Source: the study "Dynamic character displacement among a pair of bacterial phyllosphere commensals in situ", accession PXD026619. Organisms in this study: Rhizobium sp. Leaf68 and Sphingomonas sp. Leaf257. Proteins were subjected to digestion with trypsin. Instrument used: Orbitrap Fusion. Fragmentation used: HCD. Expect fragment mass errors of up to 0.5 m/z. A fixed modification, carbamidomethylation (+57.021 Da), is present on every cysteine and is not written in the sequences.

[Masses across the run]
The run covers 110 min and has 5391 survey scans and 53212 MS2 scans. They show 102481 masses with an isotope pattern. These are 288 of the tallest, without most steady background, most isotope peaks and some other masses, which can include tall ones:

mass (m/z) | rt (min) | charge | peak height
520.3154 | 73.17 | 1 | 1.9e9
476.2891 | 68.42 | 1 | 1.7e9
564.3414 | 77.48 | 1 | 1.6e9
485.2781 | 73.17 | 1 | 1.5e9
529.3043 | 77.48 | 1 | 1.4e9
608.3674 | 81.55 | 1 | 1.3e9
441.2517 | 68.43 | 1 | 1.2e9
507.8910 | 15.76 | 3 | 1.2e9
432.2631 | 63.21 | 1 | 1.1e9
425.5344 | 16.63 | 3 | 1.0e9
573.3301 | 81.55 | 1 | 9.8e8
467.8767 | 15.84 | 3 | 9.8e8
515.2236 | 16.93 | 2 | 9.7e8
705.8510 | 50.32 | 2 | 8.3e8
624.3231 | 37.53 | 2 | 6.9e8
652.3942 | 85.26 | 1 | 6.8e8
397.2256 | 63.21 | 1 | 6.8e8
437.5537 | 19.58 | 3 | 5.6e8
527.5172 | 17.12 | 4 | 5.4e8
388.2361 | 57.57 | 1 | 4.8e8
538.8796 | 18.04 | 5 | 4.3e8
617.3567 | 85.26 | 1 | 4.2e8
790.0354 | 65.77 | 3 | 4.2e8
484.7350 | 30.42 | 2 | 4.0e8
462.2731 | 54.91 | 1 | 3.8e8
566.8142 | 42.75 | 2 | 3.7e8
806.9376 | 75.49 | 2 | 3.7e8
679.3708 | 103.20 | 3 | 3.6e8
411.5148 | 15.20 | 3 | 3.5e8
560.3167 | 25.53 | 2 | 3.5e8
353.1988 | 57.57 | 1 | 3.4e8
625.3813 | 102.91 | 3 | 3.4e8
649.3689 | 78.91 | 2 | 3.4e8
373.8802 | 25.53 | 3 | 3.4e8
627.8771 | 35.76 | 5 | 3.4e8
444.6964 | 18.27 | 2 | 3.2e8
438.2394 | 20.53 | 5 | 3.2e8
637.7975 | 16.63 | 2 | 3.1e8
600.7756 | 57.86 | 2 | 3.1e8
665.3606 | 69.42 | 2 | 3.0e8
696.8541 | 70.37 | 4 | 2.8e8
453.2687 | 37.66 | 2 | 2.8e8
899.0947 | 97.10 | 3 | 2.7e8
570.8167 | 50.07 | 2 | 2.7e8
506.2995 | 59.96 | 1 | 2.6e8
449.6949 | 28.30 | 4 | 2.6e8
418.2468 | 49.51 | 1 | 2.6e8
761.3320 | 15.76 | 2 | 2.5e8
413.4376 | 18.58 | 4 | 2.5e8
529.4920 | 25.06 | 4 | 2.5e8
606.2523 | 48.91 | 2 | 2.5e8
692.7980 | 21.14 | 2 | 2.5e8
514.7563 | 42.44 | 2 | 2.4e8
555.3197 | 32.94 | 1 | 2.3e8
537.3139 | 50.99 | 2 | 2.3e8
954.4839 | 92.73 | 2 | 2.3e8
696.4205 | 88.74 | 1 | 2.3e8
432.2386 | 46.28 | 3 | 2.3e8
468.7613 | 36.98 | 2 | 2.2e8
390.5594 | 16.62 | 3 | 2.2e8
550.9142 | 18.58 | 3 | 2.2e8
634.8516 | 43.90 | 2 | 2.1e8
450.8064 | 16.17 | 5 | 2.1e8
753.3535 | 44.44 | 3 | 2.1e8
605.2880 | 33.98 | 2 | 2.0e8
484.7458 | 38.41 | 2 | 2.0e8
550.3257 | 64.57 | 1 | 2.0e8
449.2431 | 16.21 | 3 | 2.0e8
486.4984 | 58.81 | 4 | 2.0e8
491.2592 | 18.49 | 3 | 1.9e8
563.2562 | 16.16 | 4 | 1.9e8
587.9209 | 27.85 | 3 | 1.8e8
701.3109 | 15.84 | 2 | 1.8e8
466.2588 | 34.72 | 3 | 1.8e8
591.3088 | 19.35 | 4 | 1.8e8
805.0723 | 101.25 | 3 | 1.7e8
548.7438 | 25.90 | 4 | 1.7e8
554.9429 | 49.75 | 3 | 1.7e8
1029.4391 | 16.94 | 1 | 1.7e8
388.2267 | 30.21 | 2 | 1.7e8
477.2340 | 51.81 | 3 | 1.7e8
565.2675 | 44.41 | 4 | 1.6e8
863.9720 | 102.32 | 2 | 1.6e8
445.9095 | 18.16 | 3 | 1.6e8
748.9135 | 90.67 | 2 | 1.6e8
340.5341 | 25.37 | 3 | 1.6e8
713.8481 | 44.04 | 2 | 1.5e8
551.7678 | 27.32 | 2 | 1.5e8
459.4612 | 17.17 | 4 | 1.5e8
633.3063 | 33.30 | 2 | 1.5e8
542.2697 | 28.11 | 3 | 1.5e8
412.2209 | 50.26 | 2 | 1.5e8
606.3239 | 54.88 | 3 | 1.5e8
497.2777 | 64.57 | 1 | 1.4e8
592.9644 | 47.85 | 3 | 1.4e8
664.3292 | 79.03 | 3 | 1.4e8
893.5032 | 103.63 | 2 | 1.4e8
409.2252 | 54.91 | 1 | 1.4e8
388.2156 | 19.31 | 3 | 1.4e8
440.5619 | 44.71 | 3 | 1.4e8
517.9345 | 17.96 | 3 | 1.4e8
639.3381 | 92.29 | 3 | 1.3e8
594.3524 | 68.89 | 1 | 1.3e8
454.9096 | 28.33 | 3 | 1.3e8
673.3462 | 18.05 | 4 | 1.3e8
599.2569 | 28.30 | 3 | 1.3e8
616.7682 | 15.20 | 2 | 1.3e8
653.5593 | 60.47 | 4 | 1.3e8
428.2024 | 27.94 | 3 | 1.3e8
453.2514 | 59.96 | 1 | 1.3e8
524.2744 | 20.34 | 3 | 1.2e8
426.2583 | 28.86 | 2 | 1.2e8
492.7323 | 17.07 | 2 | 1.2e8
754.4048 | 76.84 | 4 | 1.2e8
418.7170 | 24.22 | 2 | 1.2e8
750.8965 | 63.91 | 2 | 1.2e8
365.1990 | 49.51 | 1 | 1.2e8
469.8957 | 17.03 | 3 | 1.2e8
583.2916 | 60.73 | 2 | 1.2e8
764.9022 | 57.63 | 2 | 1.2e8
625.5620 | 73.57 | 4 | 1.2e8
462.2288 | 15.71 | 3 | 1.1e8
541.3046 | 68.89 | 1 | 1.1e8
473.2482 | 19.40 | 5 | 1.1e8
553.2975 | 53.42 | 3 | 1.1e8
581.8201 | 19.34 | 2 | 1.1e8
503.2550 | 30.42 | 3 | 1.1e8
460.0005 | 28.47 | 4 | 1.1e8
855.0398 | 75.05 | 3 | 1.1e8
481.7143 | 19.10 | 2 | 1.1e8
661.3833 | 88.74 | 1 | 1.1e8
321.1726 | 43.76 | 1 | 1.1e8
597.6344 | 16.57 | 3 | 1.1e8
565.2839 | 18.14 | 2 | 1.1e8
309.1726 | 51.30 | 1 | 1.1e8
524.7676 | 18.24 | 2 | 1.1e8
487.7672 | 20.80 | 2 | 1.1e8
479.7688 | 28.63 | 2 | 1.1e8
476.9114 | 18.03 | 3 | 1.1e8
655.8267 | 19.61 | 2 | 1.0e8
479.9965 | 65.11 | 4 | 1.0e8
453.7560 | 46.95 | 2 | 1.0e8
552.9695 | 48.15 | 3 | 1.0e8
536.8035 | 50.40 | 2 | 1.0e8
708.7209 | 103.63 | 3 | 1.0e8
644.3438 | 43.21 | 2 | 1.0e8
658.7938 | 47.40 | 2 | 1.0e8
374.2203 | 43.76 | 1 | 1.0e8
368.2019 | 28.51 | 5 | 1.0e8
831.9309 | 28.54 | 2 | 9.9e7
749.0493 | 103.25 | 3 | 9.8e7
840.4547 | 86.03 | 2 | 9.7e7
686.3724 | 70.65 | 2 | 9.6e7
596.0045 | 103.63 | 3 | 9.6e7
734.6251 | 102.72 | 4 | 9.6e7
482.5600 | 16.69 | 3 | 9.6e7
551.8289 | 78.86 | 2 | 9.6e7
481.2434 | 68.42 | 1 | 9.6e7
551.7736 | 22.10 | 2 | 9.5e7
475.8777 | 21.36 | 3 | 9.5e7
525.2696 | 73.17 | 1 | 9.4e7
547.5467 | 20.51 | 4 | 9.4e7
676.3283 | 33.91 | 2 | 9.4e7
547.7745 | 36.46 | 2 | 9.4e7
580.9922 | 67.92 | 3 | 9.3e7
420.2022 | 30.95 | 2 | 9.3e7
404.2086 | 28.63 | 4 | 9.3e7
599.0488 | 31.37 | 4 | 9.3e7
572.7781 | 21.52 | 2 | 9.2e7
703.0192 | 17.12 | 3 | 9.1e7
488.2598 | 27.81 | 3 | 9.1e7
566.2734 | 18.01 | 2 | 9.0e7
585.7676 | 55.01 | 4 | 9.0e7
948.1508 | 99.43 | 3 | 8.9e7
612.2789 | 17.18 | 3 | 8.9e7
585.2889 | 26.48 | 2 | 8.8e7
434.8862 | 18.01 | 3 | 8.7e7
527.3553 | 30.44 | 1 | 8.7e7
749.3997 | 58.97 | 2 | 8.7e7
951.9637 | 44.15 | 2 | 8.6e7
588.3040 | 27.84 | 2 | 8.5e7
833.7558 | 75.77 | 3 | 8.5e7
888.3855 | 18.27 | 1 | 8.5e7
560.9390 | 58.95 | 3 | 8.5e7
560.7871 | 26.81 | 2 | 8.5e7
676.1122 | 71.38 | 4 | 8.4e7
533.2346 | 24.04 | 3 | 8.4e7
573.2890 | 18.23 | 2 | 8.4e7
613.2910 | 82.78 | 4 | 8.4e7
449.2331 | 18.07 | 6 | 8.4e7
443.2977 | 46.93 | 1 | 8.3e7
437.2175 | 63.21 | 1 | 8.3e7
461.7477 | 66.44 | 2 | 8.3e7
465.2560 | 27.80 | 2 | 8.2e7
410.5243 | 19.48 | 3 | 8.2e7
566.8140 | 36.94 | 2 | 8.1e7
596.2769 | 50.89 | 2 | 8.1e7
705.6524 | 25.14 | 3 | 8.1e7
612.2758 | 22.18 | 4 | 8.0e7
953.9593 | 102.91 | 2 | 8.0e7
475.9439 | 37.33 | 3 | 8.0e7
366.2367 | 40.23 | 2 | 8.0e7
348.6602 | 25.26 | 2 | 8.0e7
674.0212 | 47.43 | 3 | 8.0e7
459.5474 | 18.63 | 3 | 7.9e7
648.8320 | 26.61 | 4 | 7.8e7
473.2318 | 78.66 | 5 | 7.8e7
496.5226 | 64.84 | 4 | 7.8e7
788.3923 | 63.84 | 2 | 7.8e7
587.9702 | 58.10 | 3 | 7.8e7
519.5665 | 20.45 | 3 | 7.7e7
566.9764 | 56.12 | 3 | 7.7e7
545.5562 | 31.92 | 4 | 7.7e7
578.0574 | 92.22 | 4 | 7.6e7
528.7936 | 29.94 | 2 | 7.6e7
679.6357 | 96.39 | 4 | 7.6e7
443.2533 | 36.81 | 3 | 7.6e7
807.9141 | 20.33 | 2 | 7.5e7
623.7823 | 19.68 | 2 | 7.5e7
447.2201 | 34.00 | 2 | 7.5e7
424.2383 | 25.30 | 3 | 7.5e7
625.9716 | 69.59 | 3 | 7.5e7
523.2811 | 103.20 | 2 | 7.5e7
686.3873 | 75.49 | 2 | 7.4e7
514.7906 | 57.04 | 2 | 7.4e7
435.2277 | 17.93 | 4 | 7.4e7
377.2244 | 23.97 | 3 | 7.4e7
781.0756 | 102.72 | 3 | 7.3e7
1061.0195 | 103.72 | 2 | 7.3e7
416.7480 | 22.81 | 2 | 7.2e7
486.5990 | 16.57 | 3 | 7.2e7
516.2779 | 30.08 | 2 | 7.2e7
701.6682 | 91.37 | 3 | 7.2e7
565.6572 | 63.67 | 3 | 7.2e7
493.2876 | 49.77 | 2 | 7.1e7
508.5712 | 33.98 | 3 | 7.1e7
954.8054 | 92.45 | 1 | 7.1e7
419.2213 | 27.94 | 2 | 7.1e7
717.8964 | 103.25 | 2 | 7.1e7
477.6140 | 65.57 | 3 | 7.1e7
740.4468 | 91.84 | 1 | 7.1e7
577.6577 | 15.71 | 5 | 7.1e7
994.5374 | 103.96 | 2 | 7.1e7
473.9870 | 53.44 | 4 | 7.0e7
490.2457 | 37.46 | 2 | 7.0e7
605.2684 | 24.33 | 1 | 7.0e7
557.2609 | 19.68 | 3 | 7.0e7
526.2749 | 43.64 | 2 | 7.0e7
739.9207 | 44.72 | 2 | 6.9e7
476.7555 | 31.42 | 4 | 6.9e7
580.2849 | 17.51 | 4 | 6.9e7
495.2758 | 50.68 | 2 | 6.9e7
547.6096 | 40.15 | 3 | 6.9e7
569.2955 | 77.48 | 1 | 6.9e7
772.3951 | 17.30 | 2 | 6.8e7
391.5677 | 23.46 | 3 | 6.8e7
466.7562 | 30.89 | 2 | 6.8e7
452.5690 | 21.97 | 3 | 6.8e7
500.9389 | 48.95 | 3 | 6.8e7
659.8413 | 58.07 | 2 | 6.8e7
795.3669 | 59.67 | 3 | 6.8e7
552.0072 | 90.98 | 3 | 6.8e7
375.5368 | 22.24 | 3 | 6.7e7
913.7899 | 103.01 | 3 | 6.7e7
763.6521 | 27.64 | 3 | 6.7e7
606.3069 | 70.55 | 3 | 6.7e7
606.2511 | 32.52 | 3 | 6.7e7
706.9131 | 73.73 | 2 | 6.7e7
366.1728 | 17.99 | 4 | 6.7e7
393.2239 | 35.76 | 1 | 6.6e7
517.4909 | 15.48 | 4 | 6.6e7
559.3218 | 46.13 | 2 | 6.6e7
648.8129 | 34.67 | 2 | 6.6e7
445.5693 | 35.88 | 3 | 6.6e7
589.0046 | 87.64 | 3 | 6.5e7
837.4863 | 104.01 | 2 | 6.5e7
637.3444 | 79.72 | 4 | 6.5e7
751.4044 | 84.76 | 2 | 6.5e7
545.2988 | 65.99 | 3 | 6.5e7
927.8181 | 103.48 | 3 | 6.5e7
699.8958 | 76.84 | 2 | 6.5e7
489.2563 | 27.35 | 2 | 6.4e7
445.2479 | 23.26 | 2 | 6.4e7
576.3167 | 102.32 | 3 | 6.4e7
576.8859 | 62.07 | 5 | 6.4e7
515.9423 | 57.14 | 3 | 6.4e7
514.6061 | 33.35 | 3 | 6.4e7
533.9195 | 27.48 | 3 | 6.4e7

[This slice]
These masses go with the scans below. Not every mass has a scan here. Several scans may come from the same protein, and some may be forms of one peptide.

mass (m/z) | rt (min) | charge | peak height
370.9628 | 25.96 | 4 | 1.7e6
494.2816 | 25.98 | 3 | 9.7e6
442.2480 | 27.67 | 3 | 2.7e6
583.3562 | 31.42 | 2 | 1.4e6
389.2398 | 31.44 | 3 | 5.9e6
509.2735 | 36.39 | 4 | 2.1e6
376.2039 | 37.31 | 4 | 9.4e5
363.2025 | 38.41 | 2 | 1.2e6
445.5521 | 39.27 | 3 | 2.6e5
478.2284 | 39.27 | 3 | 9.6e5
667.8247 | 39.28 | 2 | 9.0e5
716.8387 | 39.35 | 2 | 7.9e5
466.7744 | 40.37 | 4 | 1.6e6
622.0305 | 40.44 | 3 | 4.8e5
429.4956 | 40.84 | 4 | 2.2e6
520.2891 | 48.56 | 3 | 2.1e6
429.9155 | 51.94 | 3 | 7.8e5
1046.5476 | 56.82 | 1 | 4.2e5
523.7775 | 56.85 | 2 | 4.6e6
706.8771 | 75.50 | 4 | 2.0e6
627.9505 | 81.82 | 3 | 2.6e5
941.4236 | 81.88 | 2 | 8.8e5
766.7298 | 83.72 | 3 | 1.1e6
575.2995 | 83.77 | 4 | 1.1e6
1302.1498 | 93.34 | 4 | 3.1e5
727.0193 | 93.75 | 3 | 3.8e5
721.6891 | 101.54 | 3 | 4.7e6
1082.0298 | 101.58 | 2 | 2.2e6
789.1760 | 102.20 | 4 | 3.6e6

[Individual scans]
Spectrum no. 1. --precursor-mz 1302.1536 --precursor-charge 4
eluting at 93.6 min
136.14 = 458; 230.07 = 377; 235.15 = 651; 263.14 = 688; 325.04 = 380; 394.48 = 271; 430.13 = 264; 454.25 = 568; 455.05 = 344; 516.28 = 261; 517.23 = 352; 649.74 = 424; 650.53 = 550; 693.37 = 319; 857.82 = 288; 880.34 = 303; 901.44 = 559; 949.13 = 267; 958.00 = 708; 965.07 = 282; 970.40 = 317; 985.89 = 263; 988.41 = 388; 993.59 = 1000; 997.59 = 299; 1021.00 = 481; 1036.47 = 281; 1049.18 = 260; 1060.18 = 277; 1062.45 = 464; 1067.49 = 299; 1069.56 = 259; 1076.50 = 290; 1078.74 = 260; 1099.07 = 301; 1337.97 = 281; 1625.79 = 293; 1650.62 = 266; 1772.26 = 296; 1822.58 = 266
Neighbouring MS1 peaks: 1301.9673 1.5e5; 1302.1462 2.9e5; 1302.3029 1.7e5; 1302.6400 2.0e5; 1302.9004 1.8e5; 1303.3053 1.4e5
Peptide call: unassigned

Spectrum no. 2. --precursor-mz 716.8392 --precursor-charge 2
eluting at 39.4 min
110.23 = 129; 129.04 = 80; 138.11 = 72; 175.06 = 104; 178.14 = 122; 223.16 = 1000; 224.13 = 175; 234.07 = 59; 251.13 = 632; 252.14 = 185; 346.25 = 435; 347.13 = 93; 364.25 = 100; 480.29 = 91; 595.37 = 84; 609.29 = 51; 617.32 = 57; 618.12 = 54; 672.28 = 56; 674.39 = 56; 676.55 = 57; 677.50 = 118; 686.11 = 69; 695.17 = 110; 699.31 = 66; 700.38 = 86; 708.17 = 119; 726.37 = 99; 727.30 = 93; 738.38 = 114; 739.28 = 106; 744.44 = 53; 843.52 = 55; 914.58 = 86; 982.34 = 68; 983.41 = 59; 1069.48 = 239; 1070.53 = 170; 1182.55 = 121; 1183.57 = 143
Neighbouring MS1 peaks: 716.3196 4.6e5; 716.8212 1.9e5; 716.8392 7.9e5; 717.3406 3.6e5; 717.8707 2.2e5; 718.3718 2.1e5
Peptide call: HILSEDEESFAR (confidence 0.99)
Source protein: Pseudouridine synthase (HKX05_08500, A0A147IWI5, Sphingomonas sanguinis)
Marked peaks:
175.06 → y1
480.29 → y4
609.29 → y5
738.38 → y6
982.34 → y8
1069.48 → y9
1182.55 → y10
251.13 → b2
364.25 → b3
234.07 → b2-NH3
346.25 → b3-H2O
223.16 → a2
708.17 → precursor-H2O 2+
1070.53 → y9 isotope

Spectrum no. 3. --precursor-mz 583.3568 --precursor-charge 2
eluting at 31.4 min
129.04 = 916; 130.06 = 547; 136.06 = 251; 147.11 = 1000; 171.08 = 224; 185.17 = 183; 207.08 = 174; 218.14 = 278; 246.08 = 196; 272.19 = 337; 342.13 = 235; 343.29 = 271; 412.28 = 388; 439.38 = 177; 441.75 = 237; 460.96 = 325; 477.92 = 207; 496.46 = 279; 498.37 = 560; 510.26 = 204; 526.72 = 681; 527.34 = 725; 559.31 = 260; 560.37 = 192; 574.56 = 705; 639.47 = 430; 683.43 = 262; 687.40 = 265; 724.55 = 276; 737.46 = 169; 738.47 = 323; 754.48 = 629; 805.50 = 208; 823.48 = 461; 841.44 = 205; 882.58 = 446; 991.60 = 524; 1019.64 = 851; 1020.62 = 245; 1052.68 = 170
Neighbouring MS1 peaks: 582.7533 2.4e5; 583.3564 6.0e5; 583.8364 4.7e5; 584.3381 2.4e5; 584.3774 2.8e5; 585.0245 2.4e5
Peptide call: LGLQARPSPVK (confidence 0.99)
Source protein: GcrA cell cycle regulator (SB4_16755, A0A147ILE8, Sphingomonas sanguinis)
Marked peaks:
147.11 → y1
246.08 → y2
343.29 → y3
527.34 → y5
683.43 → y6
342.13 → y6 2+
754.48 → y7
882.58 → y8
441.75 → y8 2+
498.37 → y9 2+
1052.68 → y10
526.72 → y10 2+
171.08 → b2
412.28 → b4
639.47 → b6
823.48 → b8
460.96 → b9 2+
1019.64 → b10
129.04 → y1-H2O
737.46 → y7-NH3
805.50 → b8-H2O
510.26 → y5-NH3 or b10 2+
574.56 → precursor-H2O 2+
1020.62 → b10 isotope

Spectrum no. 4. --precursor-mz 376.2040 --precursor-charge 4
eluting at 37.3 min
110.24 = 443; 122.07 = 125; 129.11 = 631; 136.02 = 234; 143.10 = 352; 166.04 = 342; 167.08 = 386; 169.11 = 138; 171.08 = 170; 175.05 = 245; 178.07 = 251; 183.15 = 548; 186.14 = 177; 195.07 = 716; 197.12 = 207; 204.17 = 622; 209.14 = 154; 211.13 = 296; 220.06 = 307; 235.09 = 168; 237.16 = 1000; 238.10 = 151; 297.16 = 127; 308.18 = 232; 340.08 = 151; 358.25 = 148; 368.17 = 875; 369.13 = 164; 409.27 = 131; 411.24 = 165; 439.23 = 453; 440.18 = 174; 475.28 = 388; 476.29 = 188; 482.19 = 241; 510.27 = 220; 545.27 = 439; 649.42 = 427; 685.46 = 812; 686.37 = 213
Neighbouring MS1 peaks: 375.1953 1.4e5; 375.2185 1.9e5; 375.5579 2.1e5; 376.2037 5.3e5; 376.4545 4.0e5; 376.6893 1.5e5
Peptide call: VHMAAIGHPIVGDGK (confidence 0.99)
Source protein: Pseudouridine synthase (HKX05_08500, A0A147IWI5, Sphingomonas sanguinis)
Marked peaks:
204.17 → y2
475.28 → y5
685.46 → y7
237.16 → b2
368.17 → b3
439.23 → b4
220.06 → b4 2+
510.27 → b5
409.27 → b8 2+
129.11 → y1-H2O
186.14 → y2-H2O
358.25 → y4-H2O
209.14 → a2
411.24 → a4
110.24 → immonium H
369.13 → b3 isotope
686.37 → y7 isotope

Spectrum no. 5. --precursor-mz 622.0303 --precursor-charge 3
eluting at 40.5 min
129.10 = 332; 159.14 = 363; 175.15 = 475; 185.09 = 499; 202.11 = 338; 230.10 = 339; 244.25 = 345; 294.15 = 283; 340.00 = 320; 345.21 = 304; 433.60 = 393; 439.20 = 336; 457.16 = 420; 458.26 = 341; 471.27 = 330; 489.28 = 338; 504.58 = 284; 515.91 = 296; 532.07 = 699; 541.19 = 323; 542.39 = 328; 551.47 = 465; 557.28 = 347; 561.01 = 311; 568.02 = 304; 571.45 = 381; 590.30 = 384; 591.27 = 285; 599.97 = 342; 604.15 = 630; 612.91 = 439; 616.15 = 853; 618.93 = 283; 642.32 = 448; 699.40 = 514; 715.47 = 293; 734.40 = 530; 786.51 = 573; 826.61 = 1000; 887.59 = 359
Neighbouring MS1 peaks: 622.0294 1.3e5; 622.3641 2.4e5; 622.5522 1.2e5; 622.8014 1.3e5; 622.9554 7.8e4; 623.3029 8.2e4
Peptide call: LVHRLDKDTSGALLVAR (confidence 0.99)
Source protein: Pseudouridine synthase (HKX05_08500, A0A147IWI5, Sphingomonas sanguinis)
Marked peaks:
175.15 → y1
345.21 → y3
458.26 → y4
571.45 → y5
642.32 → y6
699.40 → y7
786.51 → y8
887.59 → y9
826.61 → y15 2+
551.47 → y15 3+
734.40 → b6
489.28 → b8 2+
185.09 → a2
616.15 → precursor-H2O 3+

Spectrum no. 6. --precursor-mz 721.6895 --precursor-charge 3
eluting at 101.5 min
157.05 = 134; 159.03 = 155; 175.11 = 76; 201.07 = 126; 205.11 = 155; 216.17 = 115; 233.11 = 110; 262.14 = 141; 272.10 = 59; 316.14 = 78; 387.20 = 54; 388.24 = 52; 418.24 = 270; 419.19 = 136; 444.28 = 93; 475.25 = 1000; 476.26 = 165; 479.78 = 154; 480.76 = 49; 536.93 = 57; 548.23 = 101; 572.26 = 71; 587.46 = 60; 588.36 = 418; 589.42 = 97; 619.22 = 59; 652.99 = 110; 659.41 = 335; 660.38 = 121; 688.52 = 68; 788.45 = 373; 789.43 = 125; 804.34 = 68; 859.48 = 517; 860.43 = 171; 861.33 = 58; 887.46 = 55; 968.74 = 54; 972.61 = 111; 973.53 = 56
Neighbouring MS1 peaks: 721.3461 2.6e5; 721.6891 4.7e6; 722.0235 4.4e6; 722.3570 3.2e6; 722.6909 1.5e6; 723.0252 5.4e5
Peptide call: TMWEAGQTASQIAEALGGVSR (confidence 0.99)
Source protein: GcrA cell cycle regulator (SB4_16755, A0A147ILE8, Sphingomonas sanguinis)
Marked peaks:
175.11 → y1
262.14 → y2
418.24 → y4
475.25 → y5
588.36 → y6
659.41 → y7
788.45 → y8
859.48 → y9
972.61 → y10
233.11 → b2
548.23 → b4
619.22 → b5
804.34 → b7
652.99 → b12 2+
688.52 → b13 2+
157.05 → y1-H2O
887.46 → b8-H2O
587.46 → b11-H2O 2+
205.11 → a2
159.03 → immonium W
476.26 → y5 isotope
589.42 → y6 isotope
660.38 → y7 isotope
789.43 → y8 isotope
860.43 → y9 isotope
973.53 → y10 isotope

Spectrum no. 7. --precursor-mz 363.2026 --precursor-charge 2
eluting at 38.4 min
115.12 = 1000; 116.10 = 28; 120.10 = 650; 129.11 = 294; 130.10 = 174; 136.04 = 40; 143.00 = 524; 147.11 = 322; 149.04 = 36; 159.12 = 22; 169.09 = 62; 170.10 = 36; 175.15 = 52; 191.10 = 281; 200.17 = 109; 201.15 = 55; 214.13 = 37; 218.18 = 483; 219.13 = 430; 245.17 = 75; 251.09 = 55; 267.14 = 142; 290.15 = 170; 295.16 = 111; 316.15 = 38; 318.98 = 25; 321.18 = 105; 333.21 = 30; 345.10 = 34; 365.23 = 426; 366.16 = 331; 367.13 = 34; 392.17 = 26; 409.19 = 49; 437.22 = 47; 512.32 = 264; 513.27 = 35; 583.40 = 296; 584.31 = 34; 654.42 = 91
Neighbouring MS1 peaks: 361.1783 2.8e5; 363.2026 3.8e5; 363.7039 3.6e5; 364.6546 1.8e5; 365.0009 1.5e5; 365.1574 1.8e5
Peptide call: AAAFFAK (confidence 0.95)
Source protein: Pseudouridine synthase (HKX05_08500, A0A147IWI5, Sphingomonas sanguinis)
Marked peaks:
147.11 → y1
218.18 → y2
365.23 → y3
512.32 → y4
583.40 → y5
654.42 → y6
143.00 → b2
214.13 → b3
129.11 → y1-H2O
200.17 → y2-H2O
115.12 → a2
333.21 → a4
120.10 → immonium F
513.27 → y4 isotope
584.31 → y5 isotope

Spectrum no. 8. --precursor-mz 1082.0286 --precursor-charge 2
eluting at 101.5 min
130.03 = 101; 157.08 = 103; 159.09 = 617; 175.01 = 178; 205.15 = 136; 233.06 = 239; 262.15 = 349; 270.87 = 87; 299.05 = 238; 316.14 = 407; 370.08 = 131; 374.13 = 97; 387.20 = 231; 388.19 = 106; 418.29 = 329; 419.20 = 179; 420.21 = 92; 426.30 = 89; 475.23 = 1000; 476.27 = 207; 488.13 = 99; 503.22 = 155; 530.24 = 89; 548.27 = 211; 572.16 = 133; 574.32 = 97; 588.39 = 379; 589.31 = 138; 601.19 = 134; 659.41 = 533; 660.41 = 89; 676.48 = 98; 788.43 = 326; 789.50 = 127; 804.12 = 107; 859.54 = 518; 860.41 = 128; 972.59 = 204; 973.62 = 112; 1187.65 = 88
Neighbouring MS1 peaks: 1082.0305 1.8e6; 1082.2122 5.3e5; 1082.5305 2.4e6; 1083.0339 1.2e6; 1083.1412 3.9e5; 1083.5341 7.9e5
The same neutral mass as scan 6, at another charge and at about the same time. Recurring here: that scan's y2, y4, y5, y6, y7, y8, y9 and y10.
Peptide call: TMWEAGQTASQIAEALGGVSR (confidence 0.99)
Source protein: GcrA cell cycle regulator (SB4_16755, A0A147ILE8, Sphingomonas sanguinis)
Marked peaks:
175.01 → y1
262.15 → y2
418.29 → y4
475.23 → y5
588.39 → y6
659.41 → y7
788.43 → y8
859.54 → y9
972.59 → y10
1187.65 → y12
233.06 → b2
419.20 → b3
548.27 → b4
676.48 → b6
157.08 → y1-H2O
530.24 → b4-H2O
601.19 → b5-H2O
205.15 → a2
159.09 → immonium W
476.27 → y5 isotope
589.31 → y6 isotope
660.41 → y7 isotope
789.50 → y8 isotope
860.41 → y9 isotope
973.62 → y10 isotope

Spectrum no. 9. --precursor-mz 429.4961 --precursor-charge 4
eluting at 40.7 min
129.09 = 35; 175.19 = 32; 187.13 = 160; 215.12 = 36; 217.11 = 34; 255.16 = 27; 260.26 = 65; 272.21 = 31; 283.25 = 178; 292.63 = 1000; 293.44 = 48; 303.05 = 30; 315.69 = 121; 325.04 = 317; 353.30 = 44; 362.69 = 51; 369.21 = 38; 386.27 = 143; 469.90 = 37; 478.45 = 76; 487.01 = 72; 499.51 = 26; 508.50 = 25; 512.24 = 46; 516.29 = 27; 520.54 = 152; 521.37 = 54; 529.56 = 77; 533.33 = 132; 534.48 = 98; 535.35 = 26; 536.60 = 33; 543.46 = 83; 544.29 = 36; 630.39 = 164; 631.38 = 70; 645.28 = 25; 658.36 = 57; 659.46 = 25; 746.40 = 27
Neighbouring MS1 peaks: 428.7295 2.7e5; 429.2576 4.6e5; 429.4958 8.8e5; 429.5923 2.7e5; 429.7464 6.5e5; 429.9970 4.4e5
Peptide call: RDRRPPPPLPFGGPR (confidence 0.99)
Source protein: GcrA cell cycle regulator (SB4_16755, A0A147ILE8, Sphingomonas sanguinis)
Marked peaks:
175.19 → y1
386.27 → y4
533.33 → y5
630.39 → y6
315.69 → y6 2+
520.54 → y14 3+
487.01 → b8 2+
325.04 → b8 3+
543.46 → b9 2+
369.21 → y4-NH3
516.29 → y5-NH3
129.09 → a1
292.63 → b4 2+ or b7 3+
631.38 → y6 isotope

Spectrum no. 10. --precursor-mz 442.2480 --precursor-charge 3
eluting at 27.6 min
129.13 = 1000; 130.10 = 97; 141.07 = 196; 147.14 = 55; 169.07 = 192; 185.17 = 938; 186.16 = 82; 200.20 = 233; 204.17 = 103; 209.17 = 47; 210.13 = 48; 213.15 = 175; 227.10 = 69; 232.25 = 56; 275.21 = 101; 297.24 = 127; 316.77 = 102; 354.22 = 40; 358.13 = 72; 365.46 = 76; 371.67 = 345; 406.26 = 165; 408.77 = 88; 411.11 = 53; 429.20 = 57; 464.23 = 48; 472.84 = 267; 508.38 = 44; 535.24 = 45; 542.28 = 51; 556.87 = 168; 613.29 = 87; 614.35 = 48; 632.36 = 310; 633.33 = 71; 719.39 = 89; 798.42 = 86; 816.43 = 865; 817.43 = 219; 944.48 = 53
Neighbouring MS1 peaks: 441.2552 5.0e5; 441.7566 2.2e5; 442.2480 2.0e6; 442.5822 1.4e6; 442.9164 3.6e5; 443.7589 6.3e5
Peptide call: LVPAKPSPEMAGK (confidence 0.99)
Source protein: GcrA cell cycle regulator (SB4_16755, A0A147ILE8, Sphingomonas sanguinis)
Marked peaks:
147.14 → y1
204.17 → y2
275.21 → y3
406.26 → y4
535.24 → y5
632.36 → y6
316.77 → y6 2+
719.39 → y7
816.43 → y8
408.77 → y8 2+
944.48 → y9
472.84 → y9 2+
508.38 → y10 2+
556.87 → y11 2+
371.67 → y11 3+
213.15 → b2
129.13 → y1-H2O
798.42 → y8-H2O
185.17 → a2
633.33 → y6 isotope
817.43 → y8 isotope

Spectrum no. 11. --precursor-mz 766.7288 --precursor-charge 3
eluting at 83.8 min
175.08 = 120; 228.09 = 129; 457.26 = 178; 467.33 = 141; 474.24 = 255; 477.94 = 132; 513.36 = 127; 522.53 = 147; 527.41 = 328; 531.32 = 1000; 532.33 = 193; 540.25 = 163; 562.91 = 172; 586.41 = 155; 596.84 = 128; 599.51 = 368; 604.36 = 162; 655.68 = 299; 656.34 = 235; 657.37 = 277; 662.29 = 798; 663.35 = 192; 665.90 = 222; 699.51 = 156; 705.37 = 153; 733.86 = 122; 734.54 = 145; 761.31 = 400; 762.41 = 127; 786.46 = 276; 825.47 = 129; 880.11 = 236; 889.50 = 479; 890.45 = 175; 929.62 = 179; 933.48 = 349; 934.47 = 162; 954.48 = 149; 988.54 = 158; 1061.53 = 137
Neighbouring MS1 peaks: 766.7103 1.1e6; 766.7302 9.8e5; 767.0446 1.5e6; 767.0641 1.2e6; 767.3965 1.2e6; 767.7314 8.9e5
Peptide call: TTTHVDGLLDALQFEAEGRPK (confidence 0.99)
Source protein: Pseudouridine synthase (HKX05_08500, A0A147IWI5, Sphingomonas sanguinis)
Marked peaks:
457.26 → y4
586.41 → y5
657.37 → y6
786.46 → y7
933.48 → y8
467.33 → y8 2+
1061.53 → y9
531.32 → y9 2+
880.11 → y16 2+
929.62 → y17 2+
665.90 → y18 3+
699.51 → y19 3+
540.25 → b5
825.47 → b8
527.41 → b10 2+
562.91 → b11 2+
175.08 → a2
934.47 → y8 isotope

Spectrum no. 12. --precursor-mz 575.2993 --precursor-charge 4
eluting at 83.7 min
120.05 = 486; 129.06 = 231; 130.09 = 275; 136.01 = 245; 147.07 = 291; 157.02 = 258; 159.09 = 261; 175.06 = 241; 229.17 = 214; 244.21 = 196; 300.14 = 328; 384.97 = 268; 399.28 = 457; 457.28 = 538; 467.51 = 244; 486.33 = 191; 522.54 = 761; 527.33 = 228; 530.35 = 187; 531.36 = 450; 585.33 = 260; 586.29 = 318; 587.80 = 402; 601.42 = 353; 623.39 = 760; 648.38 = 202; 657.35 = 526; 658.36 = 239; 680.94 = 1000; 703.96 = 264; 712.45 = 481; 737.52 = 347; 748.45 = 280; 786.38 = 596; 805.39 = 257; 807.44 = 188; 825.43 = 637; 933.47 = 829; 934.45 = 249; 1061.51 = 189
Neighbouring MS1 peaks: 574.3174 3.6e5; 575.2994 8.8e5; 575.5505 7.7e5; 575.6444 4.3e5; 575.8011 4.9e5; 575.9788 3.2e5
Same neutral mass as scan 11, at another charge and at about the same time. The peaks in common include scan 11's y4, y5, y6, y7, y8, y8 2+, y9 and y9 2+.
Peptide call: TTTHVDGLLDALQFEAEGRPK (confidence 0.99)
Source protein: Pseudouridine synthase (HKX05_08500, A0A147IWI5, Sphingomonas sanguinis)
Marked peaks:
147.07 → y1
244.21 → y2
457.28 → y4
229.17 → y4 2+
586.29 → y5
657.35 → y6
786.38 → y7
933.47 → y8
467.51 → y8 2+
1061.51 → y9
531.36 → y9 2+
587.80 → y10 2+
623.39 → y11 2+
680.94 → y12 2+
737.52 → y13 2+
712.45 → b7
825.43 → b8
527.33 → b10 2+
129.06 → y1-H2O
130.09 → y1-NH3
807.44 → b8-H2O
175.06 → a2
120.05 → immonium F
658.36 → y6 isotope
934.45 → y8 isotope

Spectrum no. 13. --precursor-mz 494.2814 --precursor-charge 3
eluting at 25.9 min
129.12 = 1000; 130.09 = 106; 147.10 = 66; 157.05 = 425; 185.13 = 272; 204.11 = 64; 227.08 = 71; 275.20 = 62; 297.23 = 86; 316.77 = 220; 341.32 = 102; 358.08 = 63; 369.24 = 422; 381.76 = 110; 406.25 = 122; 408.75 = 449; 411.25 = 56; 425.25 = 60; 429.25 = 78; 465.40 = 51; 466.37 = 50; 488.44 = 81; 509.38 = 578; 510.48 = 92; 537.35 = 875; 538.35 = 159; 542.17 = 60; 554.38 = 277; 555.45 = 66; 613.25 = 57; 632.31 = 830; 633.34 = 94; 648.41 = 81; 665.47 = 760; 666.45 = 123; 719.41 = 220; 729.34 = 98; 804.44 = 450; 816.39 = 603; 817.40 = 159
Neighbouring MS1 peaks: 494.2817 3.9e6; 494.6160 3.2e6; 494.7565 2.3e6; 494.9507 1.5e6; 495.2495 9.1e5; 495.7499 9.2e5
Compared with scan 10, the neutral mass is about 156.10 Da heavier. Recurring here: that scan's y2, y3, y4, y6, y6 2+, y7, y8 and y8 2+. Moved by the same mass: that scan's b2 to 369.24 (b3 here).
Peptide call: RLVPAKPSPEMAGK (confidence 0.99)
Source protein: GcrA cell cycle regulator (SB4_16755, A0A147ILE8, Sphingomonas sanguinis)
Marked peaks:
147.10 → y1
204.11 → y2
275.20 → y3
406.25 → y4
632.31 → y6
316.77 → y6 2+
719.41 → y7
816.39 → y8
408.75 → y8 2+
369.24 → b3
185.13 → b3 2+
537.35 → b5
665.47 → b6
381.76 → b7 2+
425.25 → b8 2+
648.41 → b6-NH3
341.32 → a3
509.38 → a5
129.12 → a1 or y1-H2O
488.44 → precursor-H2O 3+
633.34 → y6 isotope
666.45 → b6 isotope
817.40 → y8 isotope

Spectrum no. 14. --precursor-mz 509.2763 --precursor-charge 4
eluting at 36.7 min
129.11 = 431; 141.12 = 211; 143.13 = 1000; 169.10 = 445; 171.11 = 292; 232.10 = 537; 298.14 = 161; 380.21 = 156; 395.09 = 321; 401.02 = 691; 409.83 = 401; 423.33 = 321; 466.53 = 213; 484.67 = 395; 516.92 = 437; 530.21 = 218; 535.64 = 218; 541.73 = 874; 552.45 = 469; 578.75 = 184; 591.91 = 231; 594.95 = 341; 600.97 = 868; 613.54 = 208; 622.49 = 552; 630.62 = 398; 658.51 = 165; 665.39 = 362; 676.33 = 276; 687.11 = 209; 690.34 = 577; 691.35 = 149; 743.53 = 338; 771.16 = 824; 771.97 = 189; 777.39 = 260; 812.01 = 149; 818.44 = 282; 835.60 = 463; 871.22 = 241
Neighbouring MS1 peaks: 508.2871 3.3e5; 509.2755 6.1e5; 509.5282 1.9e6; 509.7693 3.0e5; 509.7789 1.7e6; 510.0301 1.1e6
Peptide call: VPPAEPALAESSKPTMRPR (confidence 0.95)
Source protein: Pseudouridine synthase (HKX05_08500, A0A147IWI5, Sphingomonas sanguinis)
Marked peaks:
530.21 → y9 2+
594.95 → y10 2+
630.62 → y11 2+
687.11 → y12 2+
771.16 → y14 2+
835.60 → y15 2+
871.22 → y16 2+
613.54 → y17 3+
169.10 → a2

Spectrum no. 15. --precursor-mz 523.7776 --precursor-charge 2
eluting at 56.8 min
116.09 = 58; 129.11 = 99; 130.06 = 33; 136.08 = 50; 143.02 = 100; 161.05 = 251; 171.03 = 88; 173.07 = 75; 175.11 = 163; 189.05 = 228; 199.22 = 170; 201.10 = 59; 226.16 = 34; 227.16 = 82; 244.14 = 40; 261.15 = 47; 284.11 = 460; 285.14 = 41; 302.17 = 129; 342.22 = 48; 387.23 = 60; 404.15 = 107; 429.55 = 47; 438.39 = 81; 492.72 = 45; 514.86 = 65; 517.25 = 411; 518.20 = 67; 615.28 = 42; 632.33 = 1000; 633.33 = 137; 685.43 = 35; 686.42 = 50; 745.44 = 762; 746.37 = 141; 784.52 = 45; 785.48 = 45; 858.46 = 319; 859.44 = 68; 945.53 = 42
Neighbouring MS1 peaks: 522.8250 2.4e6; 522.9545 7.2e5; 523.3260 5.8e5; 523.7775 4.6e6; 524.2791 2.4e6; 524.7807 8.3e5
Peptide call: TSLLDLNDR (confidence 0.99)
Source protein: GcrA cell cycle regulator (SB4_16755, A0A147ILE8, Sphingomonas sanguinis)
Marked peaks:
175.11 → y1
404.15 → y3
517.25 → y4
632.33 → y5
745.44 → y6
858.46 → y7
945.53 → y8
189.05 → b2
302.17 → b3
171.03 → b2-H2O
284.11 → b3-H2O
161.05 → a2
514.86 → precursor-H2O 2+
518.20 → y4 isotope
633.33 → y5 isotope
746.37 → y6 isotope
859.44 → y7 isotope

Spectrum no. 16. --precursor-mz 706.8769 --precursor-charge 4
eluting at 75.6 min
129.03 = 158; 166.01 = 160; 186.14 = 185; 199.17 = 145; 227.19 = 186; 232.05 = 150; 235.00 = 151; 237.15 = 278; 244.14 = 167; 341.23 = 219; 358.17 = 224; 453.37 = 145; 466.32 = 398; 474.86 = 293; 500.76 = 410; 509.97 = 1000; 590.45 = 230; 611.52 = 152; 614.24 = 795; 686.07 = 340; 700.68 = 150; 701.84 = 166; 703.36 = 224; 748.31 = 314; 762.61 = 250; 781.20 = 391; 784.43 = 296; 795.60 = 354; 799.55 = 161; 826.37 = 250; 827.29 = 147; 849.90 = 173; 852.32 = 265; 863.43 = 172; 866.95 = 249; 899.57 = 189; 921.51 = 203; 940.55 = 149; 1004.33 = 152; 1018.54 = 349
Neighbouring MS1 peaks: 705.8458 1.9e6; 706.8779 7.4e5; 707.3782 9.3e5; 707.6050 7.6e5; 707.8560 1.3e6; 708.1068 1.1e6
Peptide call: VHMAAIGHPIVGDGKYGGAAAFLTGGISR selected as M+1 (confidence 0.85)
Source protein: Pseudouridine synthase (HKX05_08500, A0A147IWI5, Sphingomonas sanguinis)
Marked peaks:
590.45 → y6
703.36 → y7
921.51 → y9
849.90 → y18 2+
1004.33 → y21 2+
863.43 → y27 3+
237.15 → b2
852.32 → b17 2+
611.52 → b19 3+
244.14 → y2-H2O
358.17 → y3-NH3

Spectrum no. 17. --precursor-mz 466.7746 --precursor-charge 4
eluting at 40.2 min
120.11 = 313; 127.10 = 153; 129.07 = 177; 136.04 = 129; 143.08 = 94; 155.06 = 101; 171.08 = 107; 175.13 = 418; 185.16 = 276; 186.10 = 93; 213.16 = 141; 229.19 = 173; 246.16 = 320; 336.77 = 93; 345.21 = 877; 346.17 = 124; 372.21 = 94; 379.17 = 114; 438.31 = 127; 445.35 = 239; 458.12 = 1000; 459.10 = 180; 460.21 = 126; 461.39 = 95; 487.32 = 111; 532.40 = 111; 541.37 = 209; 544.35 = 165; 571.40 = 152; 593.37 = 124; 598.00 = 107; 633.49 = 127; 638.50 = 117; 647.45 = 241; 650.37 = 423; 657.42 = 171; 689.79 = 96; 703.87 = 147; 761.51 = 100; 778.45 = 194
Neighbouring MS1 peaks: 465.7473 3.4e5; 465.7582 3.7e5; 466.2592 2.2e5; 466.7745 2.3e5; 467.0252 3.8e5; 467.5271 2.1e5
Same neutral mass as scan 5, at another charge and at about the same time. Recurring here: scan 5's y1, y3, y4 and y5.
Peptide call: LVHRLDKDTSGALLVAR (confidence 0.90)
Source protein: Pseudouridine synthase (HKX05_08500, A0A147IWI5, Sphingomonas sanguinis)
Marked peaks:
175.13 → y1
246.16 → y2
345.21 → y3
458.12 → y4
571.40 → y5
213.16 → b2
647.45 → b12 2+
703.87 → b13 2+
638.50 → b12-H2O 2+
185.16 → a2
459.10 → y4 isotope

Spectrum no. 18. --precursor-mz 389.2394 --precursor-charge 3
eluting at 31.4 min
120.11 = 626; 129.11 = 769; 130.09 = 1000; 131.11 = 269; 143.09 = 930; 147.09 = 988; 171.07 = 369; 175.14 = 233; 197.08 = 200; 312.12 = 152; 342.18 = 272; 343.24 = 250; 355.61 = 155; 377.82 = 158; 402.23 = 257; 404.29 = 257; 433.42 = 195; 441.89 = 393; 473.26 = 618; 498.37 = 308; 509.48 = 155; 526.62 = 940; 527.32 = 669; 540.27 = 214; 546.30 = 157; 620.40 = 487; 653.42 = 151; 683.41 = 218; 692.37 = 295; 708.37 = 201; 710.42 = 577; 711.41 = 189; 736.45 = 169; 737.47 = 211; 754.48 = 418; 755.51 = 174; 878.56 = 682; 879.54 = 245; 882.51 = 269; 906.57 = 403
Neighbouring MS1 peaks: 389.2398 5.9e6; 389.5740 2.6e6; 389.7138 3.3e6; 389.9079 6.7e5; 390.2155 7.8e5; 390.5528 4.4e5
Same neutral mass as scan 3, in a different charge state and at about the same time. Recurring here: that scan's y5, y6, y6 2+, y7, y8, y8 2+, y9 2+ and y10 2+.
Peptide call: LGLQARPSPVK (confidence 0.99)
Source protein: GcrA cell cycle regulator (SB4_16755, A0A147ILE8, Sphingomonas sanguinis)
Marked peaks:
147.09 → y1
343.24 → y3
527.32 → y5
683.41 → y6
342.18 → y6 2+
754.48 → y7
377.82 → y7 2+
882.51 → y8
441.89 → y8 2+
498.37 → y9 2+
526.62 → y10 2+
171.07 → b2
736.45 → b7
129.11 → y1-H2O
130.09 → y1-NH3
737.47 → y7-NH3
143.09 → a2
755.51 → y7 isotope

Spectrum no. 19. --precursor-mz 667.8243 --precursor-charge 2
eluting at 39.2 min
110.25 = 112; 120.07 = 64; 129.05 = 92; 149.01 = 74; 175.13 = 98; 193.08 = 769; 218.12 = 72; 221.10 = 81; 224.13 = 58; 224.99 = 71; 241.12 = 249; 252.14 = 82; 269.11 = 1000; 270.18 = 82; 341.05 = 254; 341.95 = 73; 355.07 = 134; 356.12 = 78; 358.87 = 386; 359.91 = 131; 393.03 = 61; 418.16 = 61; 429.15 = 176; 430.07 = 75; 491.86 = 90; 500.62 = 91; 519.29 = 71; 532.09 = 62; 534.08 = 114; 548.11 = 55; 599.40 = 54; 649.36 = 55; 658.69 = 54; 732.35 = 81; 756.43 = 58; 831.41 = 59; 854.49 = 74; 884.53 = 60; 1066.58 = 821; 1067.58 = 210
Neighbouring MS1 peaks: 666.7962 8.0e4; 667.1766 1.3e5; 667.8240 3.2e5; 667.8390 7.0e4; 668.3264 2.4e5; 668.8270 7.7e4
Peptide call: HMPDTSFTTVAK (confidence 0.99)
Source protein: Pseudouridine synthase (HKX05_08500, A0A147IWI5, Sphingomonas sanguinis)
Marked peaks:
218.12 → y2
418.16 → y4
519.29 → y5
854.49 → y8
1066.58 → y10
534.08 → y10 2+
599.40 → y11 2+
269.11 → b2
129.05 → y1-H2O
649.36 → y6-NH3
252.14 → b2-NH3
241.12 → a2
120.07 → immonium F
1067.58 → y10 isotope

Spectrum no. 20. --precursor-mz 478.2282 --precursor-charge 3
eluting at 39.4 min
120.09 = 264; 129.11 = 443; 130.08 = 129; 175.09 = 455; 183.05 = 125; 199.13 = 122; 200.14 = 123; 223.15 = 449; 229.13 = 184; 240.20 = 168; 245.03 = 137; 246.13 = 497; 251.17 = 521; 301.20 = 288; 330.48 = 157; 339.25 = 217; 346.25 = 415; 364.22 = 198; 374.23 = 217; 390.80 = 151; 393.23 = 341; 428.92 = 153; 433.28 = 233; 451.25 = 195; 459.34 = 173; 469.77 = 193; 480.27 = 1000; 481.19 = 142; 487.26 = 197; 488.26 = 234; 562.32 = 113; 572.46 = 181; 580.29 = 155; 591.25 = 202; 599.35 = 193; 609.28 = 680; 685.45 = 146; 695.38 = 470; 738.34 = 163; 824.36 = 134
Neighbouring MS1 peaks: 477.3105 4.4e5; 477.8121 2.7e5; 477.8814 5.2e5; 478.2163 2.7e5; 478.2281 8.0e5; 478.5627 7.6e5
The same neutral mass as scan 2, in a different charge state and at about the same time. Recurring here: scan 2's b2, b3, y1, y4, y5 and y6.
Peptide call: HILSEDEESFAR (confidence 0.99)
Source protein: Pseudouridine synthase (HKX05_08500, A0A147IWI5, Sphingomonas sanguinis)
Marked peaks:
175.09 → y1
246.13 → y2
393.23 → y3
480.27 → y4
609.28 → y5
738.34 → y6
251.17 → b2
364.22 → b3
451.25 → b4
580.29 → b5
695.38 → b6
824.36 → b7
229.13 → y2-NH3
591.25 → y5-H2O
346.25 → b3-H2O
433.28 → b4-H2O
562.32 → b5-H2O
339.25 → b6-H2O 2+
223.15 → a2
120.09 → immonium F
481.19 → y4 isotope

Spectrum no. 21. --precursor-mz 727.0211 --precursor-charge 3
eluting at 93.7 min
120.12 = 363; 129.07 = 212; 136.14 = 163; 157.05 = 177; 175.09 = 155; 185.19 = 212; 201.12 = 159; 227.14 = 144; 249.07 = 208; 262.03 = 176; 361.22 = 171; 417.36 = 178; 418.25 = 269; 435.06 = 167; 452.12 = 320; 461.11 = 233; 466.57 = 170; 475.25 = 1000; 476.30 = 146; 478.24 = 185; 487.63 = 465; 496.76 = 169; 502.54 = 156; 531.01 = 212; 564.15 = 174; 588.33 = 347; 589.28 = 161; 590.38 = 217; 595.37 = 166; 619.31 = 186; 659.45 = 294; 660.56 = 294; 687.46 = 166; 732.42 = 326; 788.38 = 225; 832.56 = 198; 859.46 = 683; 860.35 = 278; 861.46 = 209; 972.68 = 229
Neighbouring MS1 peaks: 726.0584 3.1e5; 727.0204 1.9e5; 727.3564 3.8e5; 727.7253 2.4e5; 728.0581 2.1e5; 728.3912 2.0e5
Relative to scan 6, this peptide measures about 15.99 Da heavier. Recurring here: scan 6's y2, y4, y5, y6, y7, y8, y9 and y10. Shifted by that mass: scan 6's b2 to 249.07, b4 to 564.15.
Peptide call: TM[+15.9949]WEAGQTASQIAEALGGVSR (confidence 0.99)
Source protein: GcrA cell cycle regulator (SB4_16755, A0A147ILE8, Sphingomonas sanguinis)
Marked peaks:
175.09 → y1
262.03 → y2
361.22 → y3
418.25 → y4
475.25 → y5
588.33 → y6
659.45 → y7
788.38 → y8
859.46 → y9
972.68 → y10
249.07 → b2
435.06 → b3
564.15 → b4
157.05 → y1-H2O
595.37 → b11-H2O 2+
687.46 → b13-H2O 2+
476.30 → y5 isotope
589.28 → y6 isotope
860.35 → y9 isotope

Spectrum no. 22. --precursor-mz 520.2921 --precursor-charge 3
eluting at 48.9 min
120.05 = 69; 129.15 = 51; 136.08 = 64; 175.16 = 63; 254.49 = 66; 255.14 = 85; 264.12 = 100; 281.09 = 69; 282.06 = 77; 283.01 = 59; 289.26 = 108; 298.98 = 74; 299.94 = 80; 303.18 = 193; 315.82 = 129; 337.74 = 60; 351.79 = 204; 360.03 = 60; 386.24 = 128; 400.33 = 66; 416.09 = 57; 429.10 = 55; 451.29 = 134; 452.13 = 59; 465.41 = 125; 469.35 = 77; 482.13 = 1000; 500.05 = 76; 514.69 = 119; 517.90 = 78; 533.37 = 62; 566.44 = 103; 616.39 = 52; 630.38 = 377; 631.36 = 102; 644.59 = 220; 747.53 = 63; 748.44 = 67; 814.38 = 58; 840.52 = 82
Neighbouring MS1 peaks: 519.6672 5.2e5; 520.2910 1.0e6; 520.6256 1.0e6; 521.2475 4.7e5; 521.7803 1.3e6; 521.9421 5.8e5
Relative to scan 9, the neutral mass is about 156.10 Da lighter. Shared peaks include that scan's y1, y4, y5, y6 and y6 2+. Moved by the same mass, divided by the ion's charge: scan 9's b9 2+ to 465.41 (b8 2+ here).
Peptide call: DRRPPPPLPFGGPR (confidence 0.99)
Source protein: GcrA cell cycle regulator (SB4_16755, A0A147ILE8, Sphingomonas sanguinis)
Marked peaks:
175.16 → y1
386.24 → y4
533.37 → y5
630.38 → y6
315.82 → y6 2+
840.52 → y8
469.35 → y9 2+
517.90 → y10 2+
566.44 → y11 2+
482.13 → y13 3+
465.41 → b8 2+
255.14 → b2-NH3 or y2-NH3
644.59 → y12 2+ or b12 2+
514.69 → precursor-H2O 3+
120.05 → immonium F
631.36 → y6 isotope

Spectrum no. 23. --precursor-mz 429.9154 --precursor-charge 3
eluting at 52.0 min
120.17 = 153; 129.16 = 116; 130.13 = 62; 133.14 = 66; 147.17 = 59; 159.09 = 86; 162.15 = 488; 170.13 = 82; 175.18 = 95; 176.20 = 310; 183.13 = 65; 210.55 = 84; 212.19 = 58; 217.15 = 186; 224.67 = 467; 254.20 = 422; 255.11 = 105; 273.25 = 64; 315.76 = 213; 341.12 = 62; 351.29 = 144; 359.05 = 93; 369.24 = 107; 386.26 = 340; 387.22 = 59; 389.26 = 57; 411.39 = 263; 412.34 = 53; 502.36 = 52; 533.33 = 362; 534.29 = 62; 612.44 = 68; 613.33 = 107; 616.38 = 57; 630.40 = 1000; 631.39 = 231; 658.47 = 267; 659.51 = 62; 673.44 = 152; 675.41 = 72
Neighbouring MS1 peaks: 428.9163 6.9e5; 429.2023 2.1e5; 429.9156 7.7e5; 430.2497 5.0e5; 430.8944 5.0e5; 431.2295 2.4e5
Relative to scan 22, this peptide measures about 271.13 Da lighter. Recurring here: scan 22's y1, y4, y5, y6 and y6 2+.
Peptide call: RPPPPLPFGGPR (confidence 0.99)
Source protein: GcrA cell cycle regulator (SB4_16755, A0A147ILE8, Sphingomonas sanguinis)
Marked peaks:
175.18 → y1
386.26 → y4
533.33 → y5
630.40 → y6
315.76 → y6 2+
254.20 → b2
351.29 → b3
176.20 → b3 2+
224.67 → b4 2+
273.25 → b5 2+
658.47 → b6
613.33 → y6-NH3
129.16 → a1
369.24 → y4-NH3 or b7-H2O 2+
120.17 → immonium F
387.22 → y4 isotope
534.29 → y5 isotope
631.39 → y6 isotope
659.51 → b6 isotope

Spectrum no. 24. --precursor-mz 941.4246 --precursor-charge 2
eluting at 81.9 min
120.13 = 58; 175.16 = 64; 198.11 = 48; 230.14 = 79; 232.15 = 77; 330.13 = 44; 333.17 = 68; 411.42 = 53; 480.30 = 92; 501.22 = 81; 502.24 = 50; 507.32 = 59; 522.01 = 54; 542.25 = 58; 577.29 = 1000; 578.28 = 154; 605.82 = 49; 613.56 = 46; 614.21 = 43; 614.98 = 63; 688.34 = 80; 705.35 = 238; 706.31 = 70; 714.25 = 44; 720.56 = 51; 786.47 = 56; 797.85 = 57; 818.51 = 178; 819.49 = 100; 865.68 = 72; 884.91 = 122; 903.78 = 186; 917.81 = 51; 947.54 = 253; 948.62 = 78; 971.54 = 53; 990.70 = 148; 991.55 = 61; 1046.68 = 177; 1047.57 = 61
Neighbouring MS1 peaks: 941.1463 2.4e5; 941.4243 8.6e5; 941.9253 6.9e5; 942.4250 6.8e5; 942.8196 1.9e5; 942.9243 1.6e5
Peptide call: AGNSCCWVELQPFTGR (confidence 0.99)
Source protein: Pseudouridine synthase (HKX05_08500, A0A147IWI5, Sphingomonas sanguinis)
Marked peaks:
175.16 → y1
232.15 → y2
333.17 → y3
480.30 → y4
577.29 → y5
705.35 → y6
818.51 → y7
947.54 → y8
1046.68 → y9
330.13 → b4
688.34 → y6-NH3
120.13 → immonium F
578.28 → y5 isotope
706.31 → y6 isotope
819.49 → y7 isotope
948.62 → y8 isotope
1047.57 → y9 isotope

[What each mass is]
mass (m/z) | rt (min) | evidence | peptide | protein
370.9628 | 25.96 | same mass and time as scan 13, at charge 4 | RLVPAKPSPEMAGK | GcrA cell cycle regulator (A0A147ILE8)
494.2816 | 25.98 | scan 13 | RLVPAKPSPEMAGK | GcrA cell cycle regulator (A0A147ILE8)
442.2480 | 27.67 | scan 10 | LVPAKPSPEMAGK | GcrA cell cycle regulator (A0A147ILE8)
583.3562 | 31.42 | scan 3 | LGLQARPSPVK | GcrA cell cycle regulator (A0A147ILE8)
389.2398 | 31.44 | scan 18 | LGLQARPSPVK | GcrA cell cycle regulator (A0A147ILE8)
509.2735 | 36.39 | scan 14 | VPPAEPALAESSKPTMRPR | Pseudouridine synthase (A0A147IWI5)
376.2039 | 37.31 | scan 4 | VHMAAIGHPIVGDGK | Pseudouridine synthase (A0A147IWI5)
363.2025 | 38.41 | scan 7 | AAAFFAK | Pseudouridine synthase (A0A147IWI5)
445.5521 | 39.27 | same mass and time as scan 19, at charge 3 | HMPDTSFTTVAK | Pseudouridine synthase (A0A147IWI5)
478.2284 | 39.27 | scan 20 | HILSEDEESFAR | Pseudouridine synthase (A0A147IWI5)
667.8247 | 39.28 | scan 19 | HMPDTSFTTVAK | Pseudouridine synthase (A0A147IWI5)
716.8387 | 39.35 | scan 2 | HILSEDEESFAR | Pseudouridine synthase (A0A147IWI5)
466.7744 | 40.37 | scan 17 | LVHRLDKDTSGALLVAR | Pseudouridine synthase (A0A147IWI5)
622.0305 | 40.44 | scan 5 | LVHRLDKDTSGALLVAR | Pseudouridine synthase (A0A147IWI5)
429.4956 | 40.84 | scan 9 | RDRRPPPPLPFGGPR | GcrA cell cycle regulator (A0A147ILE8)
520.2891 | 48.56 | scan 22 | DRRPPPPLPFGGPR | GcrA cell cycle regulator (A0A147ILE8)
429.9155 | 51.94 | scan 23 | RPPPPLPFGGPR | GcrA cell cycle regulator (A0A147ILE8)
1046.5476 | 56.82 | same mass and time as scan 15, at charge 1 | TSLLDLNDR | GcrA cell cycle regulator (A0A147ILE8)
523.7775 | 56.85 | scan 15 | TSLLDLNDR | GcrA cell cycle regulator (A0A147ILE8)
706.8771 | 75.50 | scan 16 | VHMAAIGHPIVGDGKYGGAAAFLTGGISR selected as M+1 | Pseudouridine synthase (A0A147IWI5)
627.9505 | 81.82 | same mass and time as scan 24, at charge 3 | AGNSCCWVELQPFTGR | Pseudouridine synthase (A0A147IWI5)
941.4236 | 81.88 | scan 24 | AGNSCCWVELQPFTGR | Pseudouridine synthase (A0A147IWI5)
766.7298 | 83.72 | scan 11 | TTTHVDGLLDALQFEAEGRPK | Pseudouridine synthase (A0A147IWI5)
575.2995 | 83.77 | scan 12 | TTTHVDGLLDALQFEAEGRPK | Pseudouridine synthase (A0A147IWI5)
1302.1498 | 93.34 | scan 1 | unknown | -
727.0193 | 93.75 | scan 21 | TM[+15.9949]WEAGQTASQIAEALGGVSR | GcrA cell cycle regulator (A0A147ILE8)
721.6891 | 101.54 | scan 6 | TMWEAGQTASQIAEALGGVSR | GcrA cell cycle regulator (A0A147ILE8)
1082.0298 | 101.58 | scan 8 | TMWEAGQTASQIAEALGGVSR | GcrA cell cycle regulator (A0A147ILE8)
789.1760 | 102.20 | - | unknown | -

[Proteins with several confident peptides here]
- Scans 2, 4, 5, 7, 11, 12, 14, 16, 17, 19, 20 and 24: 9 peptides of Pseudouridine synthase (HKX05_08500, A0A147IWI5, Sphingomonas sanguinis). These scans cover residues 26-37, 65-95, 122-159, 163-169, 230-245 and 251-279 of its 364 residues.
- Scans 3, 6, 8, 9, 10, 13, 15, 18, 21, 22 and 23: 8 peptides of GcrA cell cycle regulator (SB4_16755, A0A147ILE8, Sphingomonas sanguinis). These scans cover residues 13-33, 43-53, 141-163 and 206-220 of its 222 residues.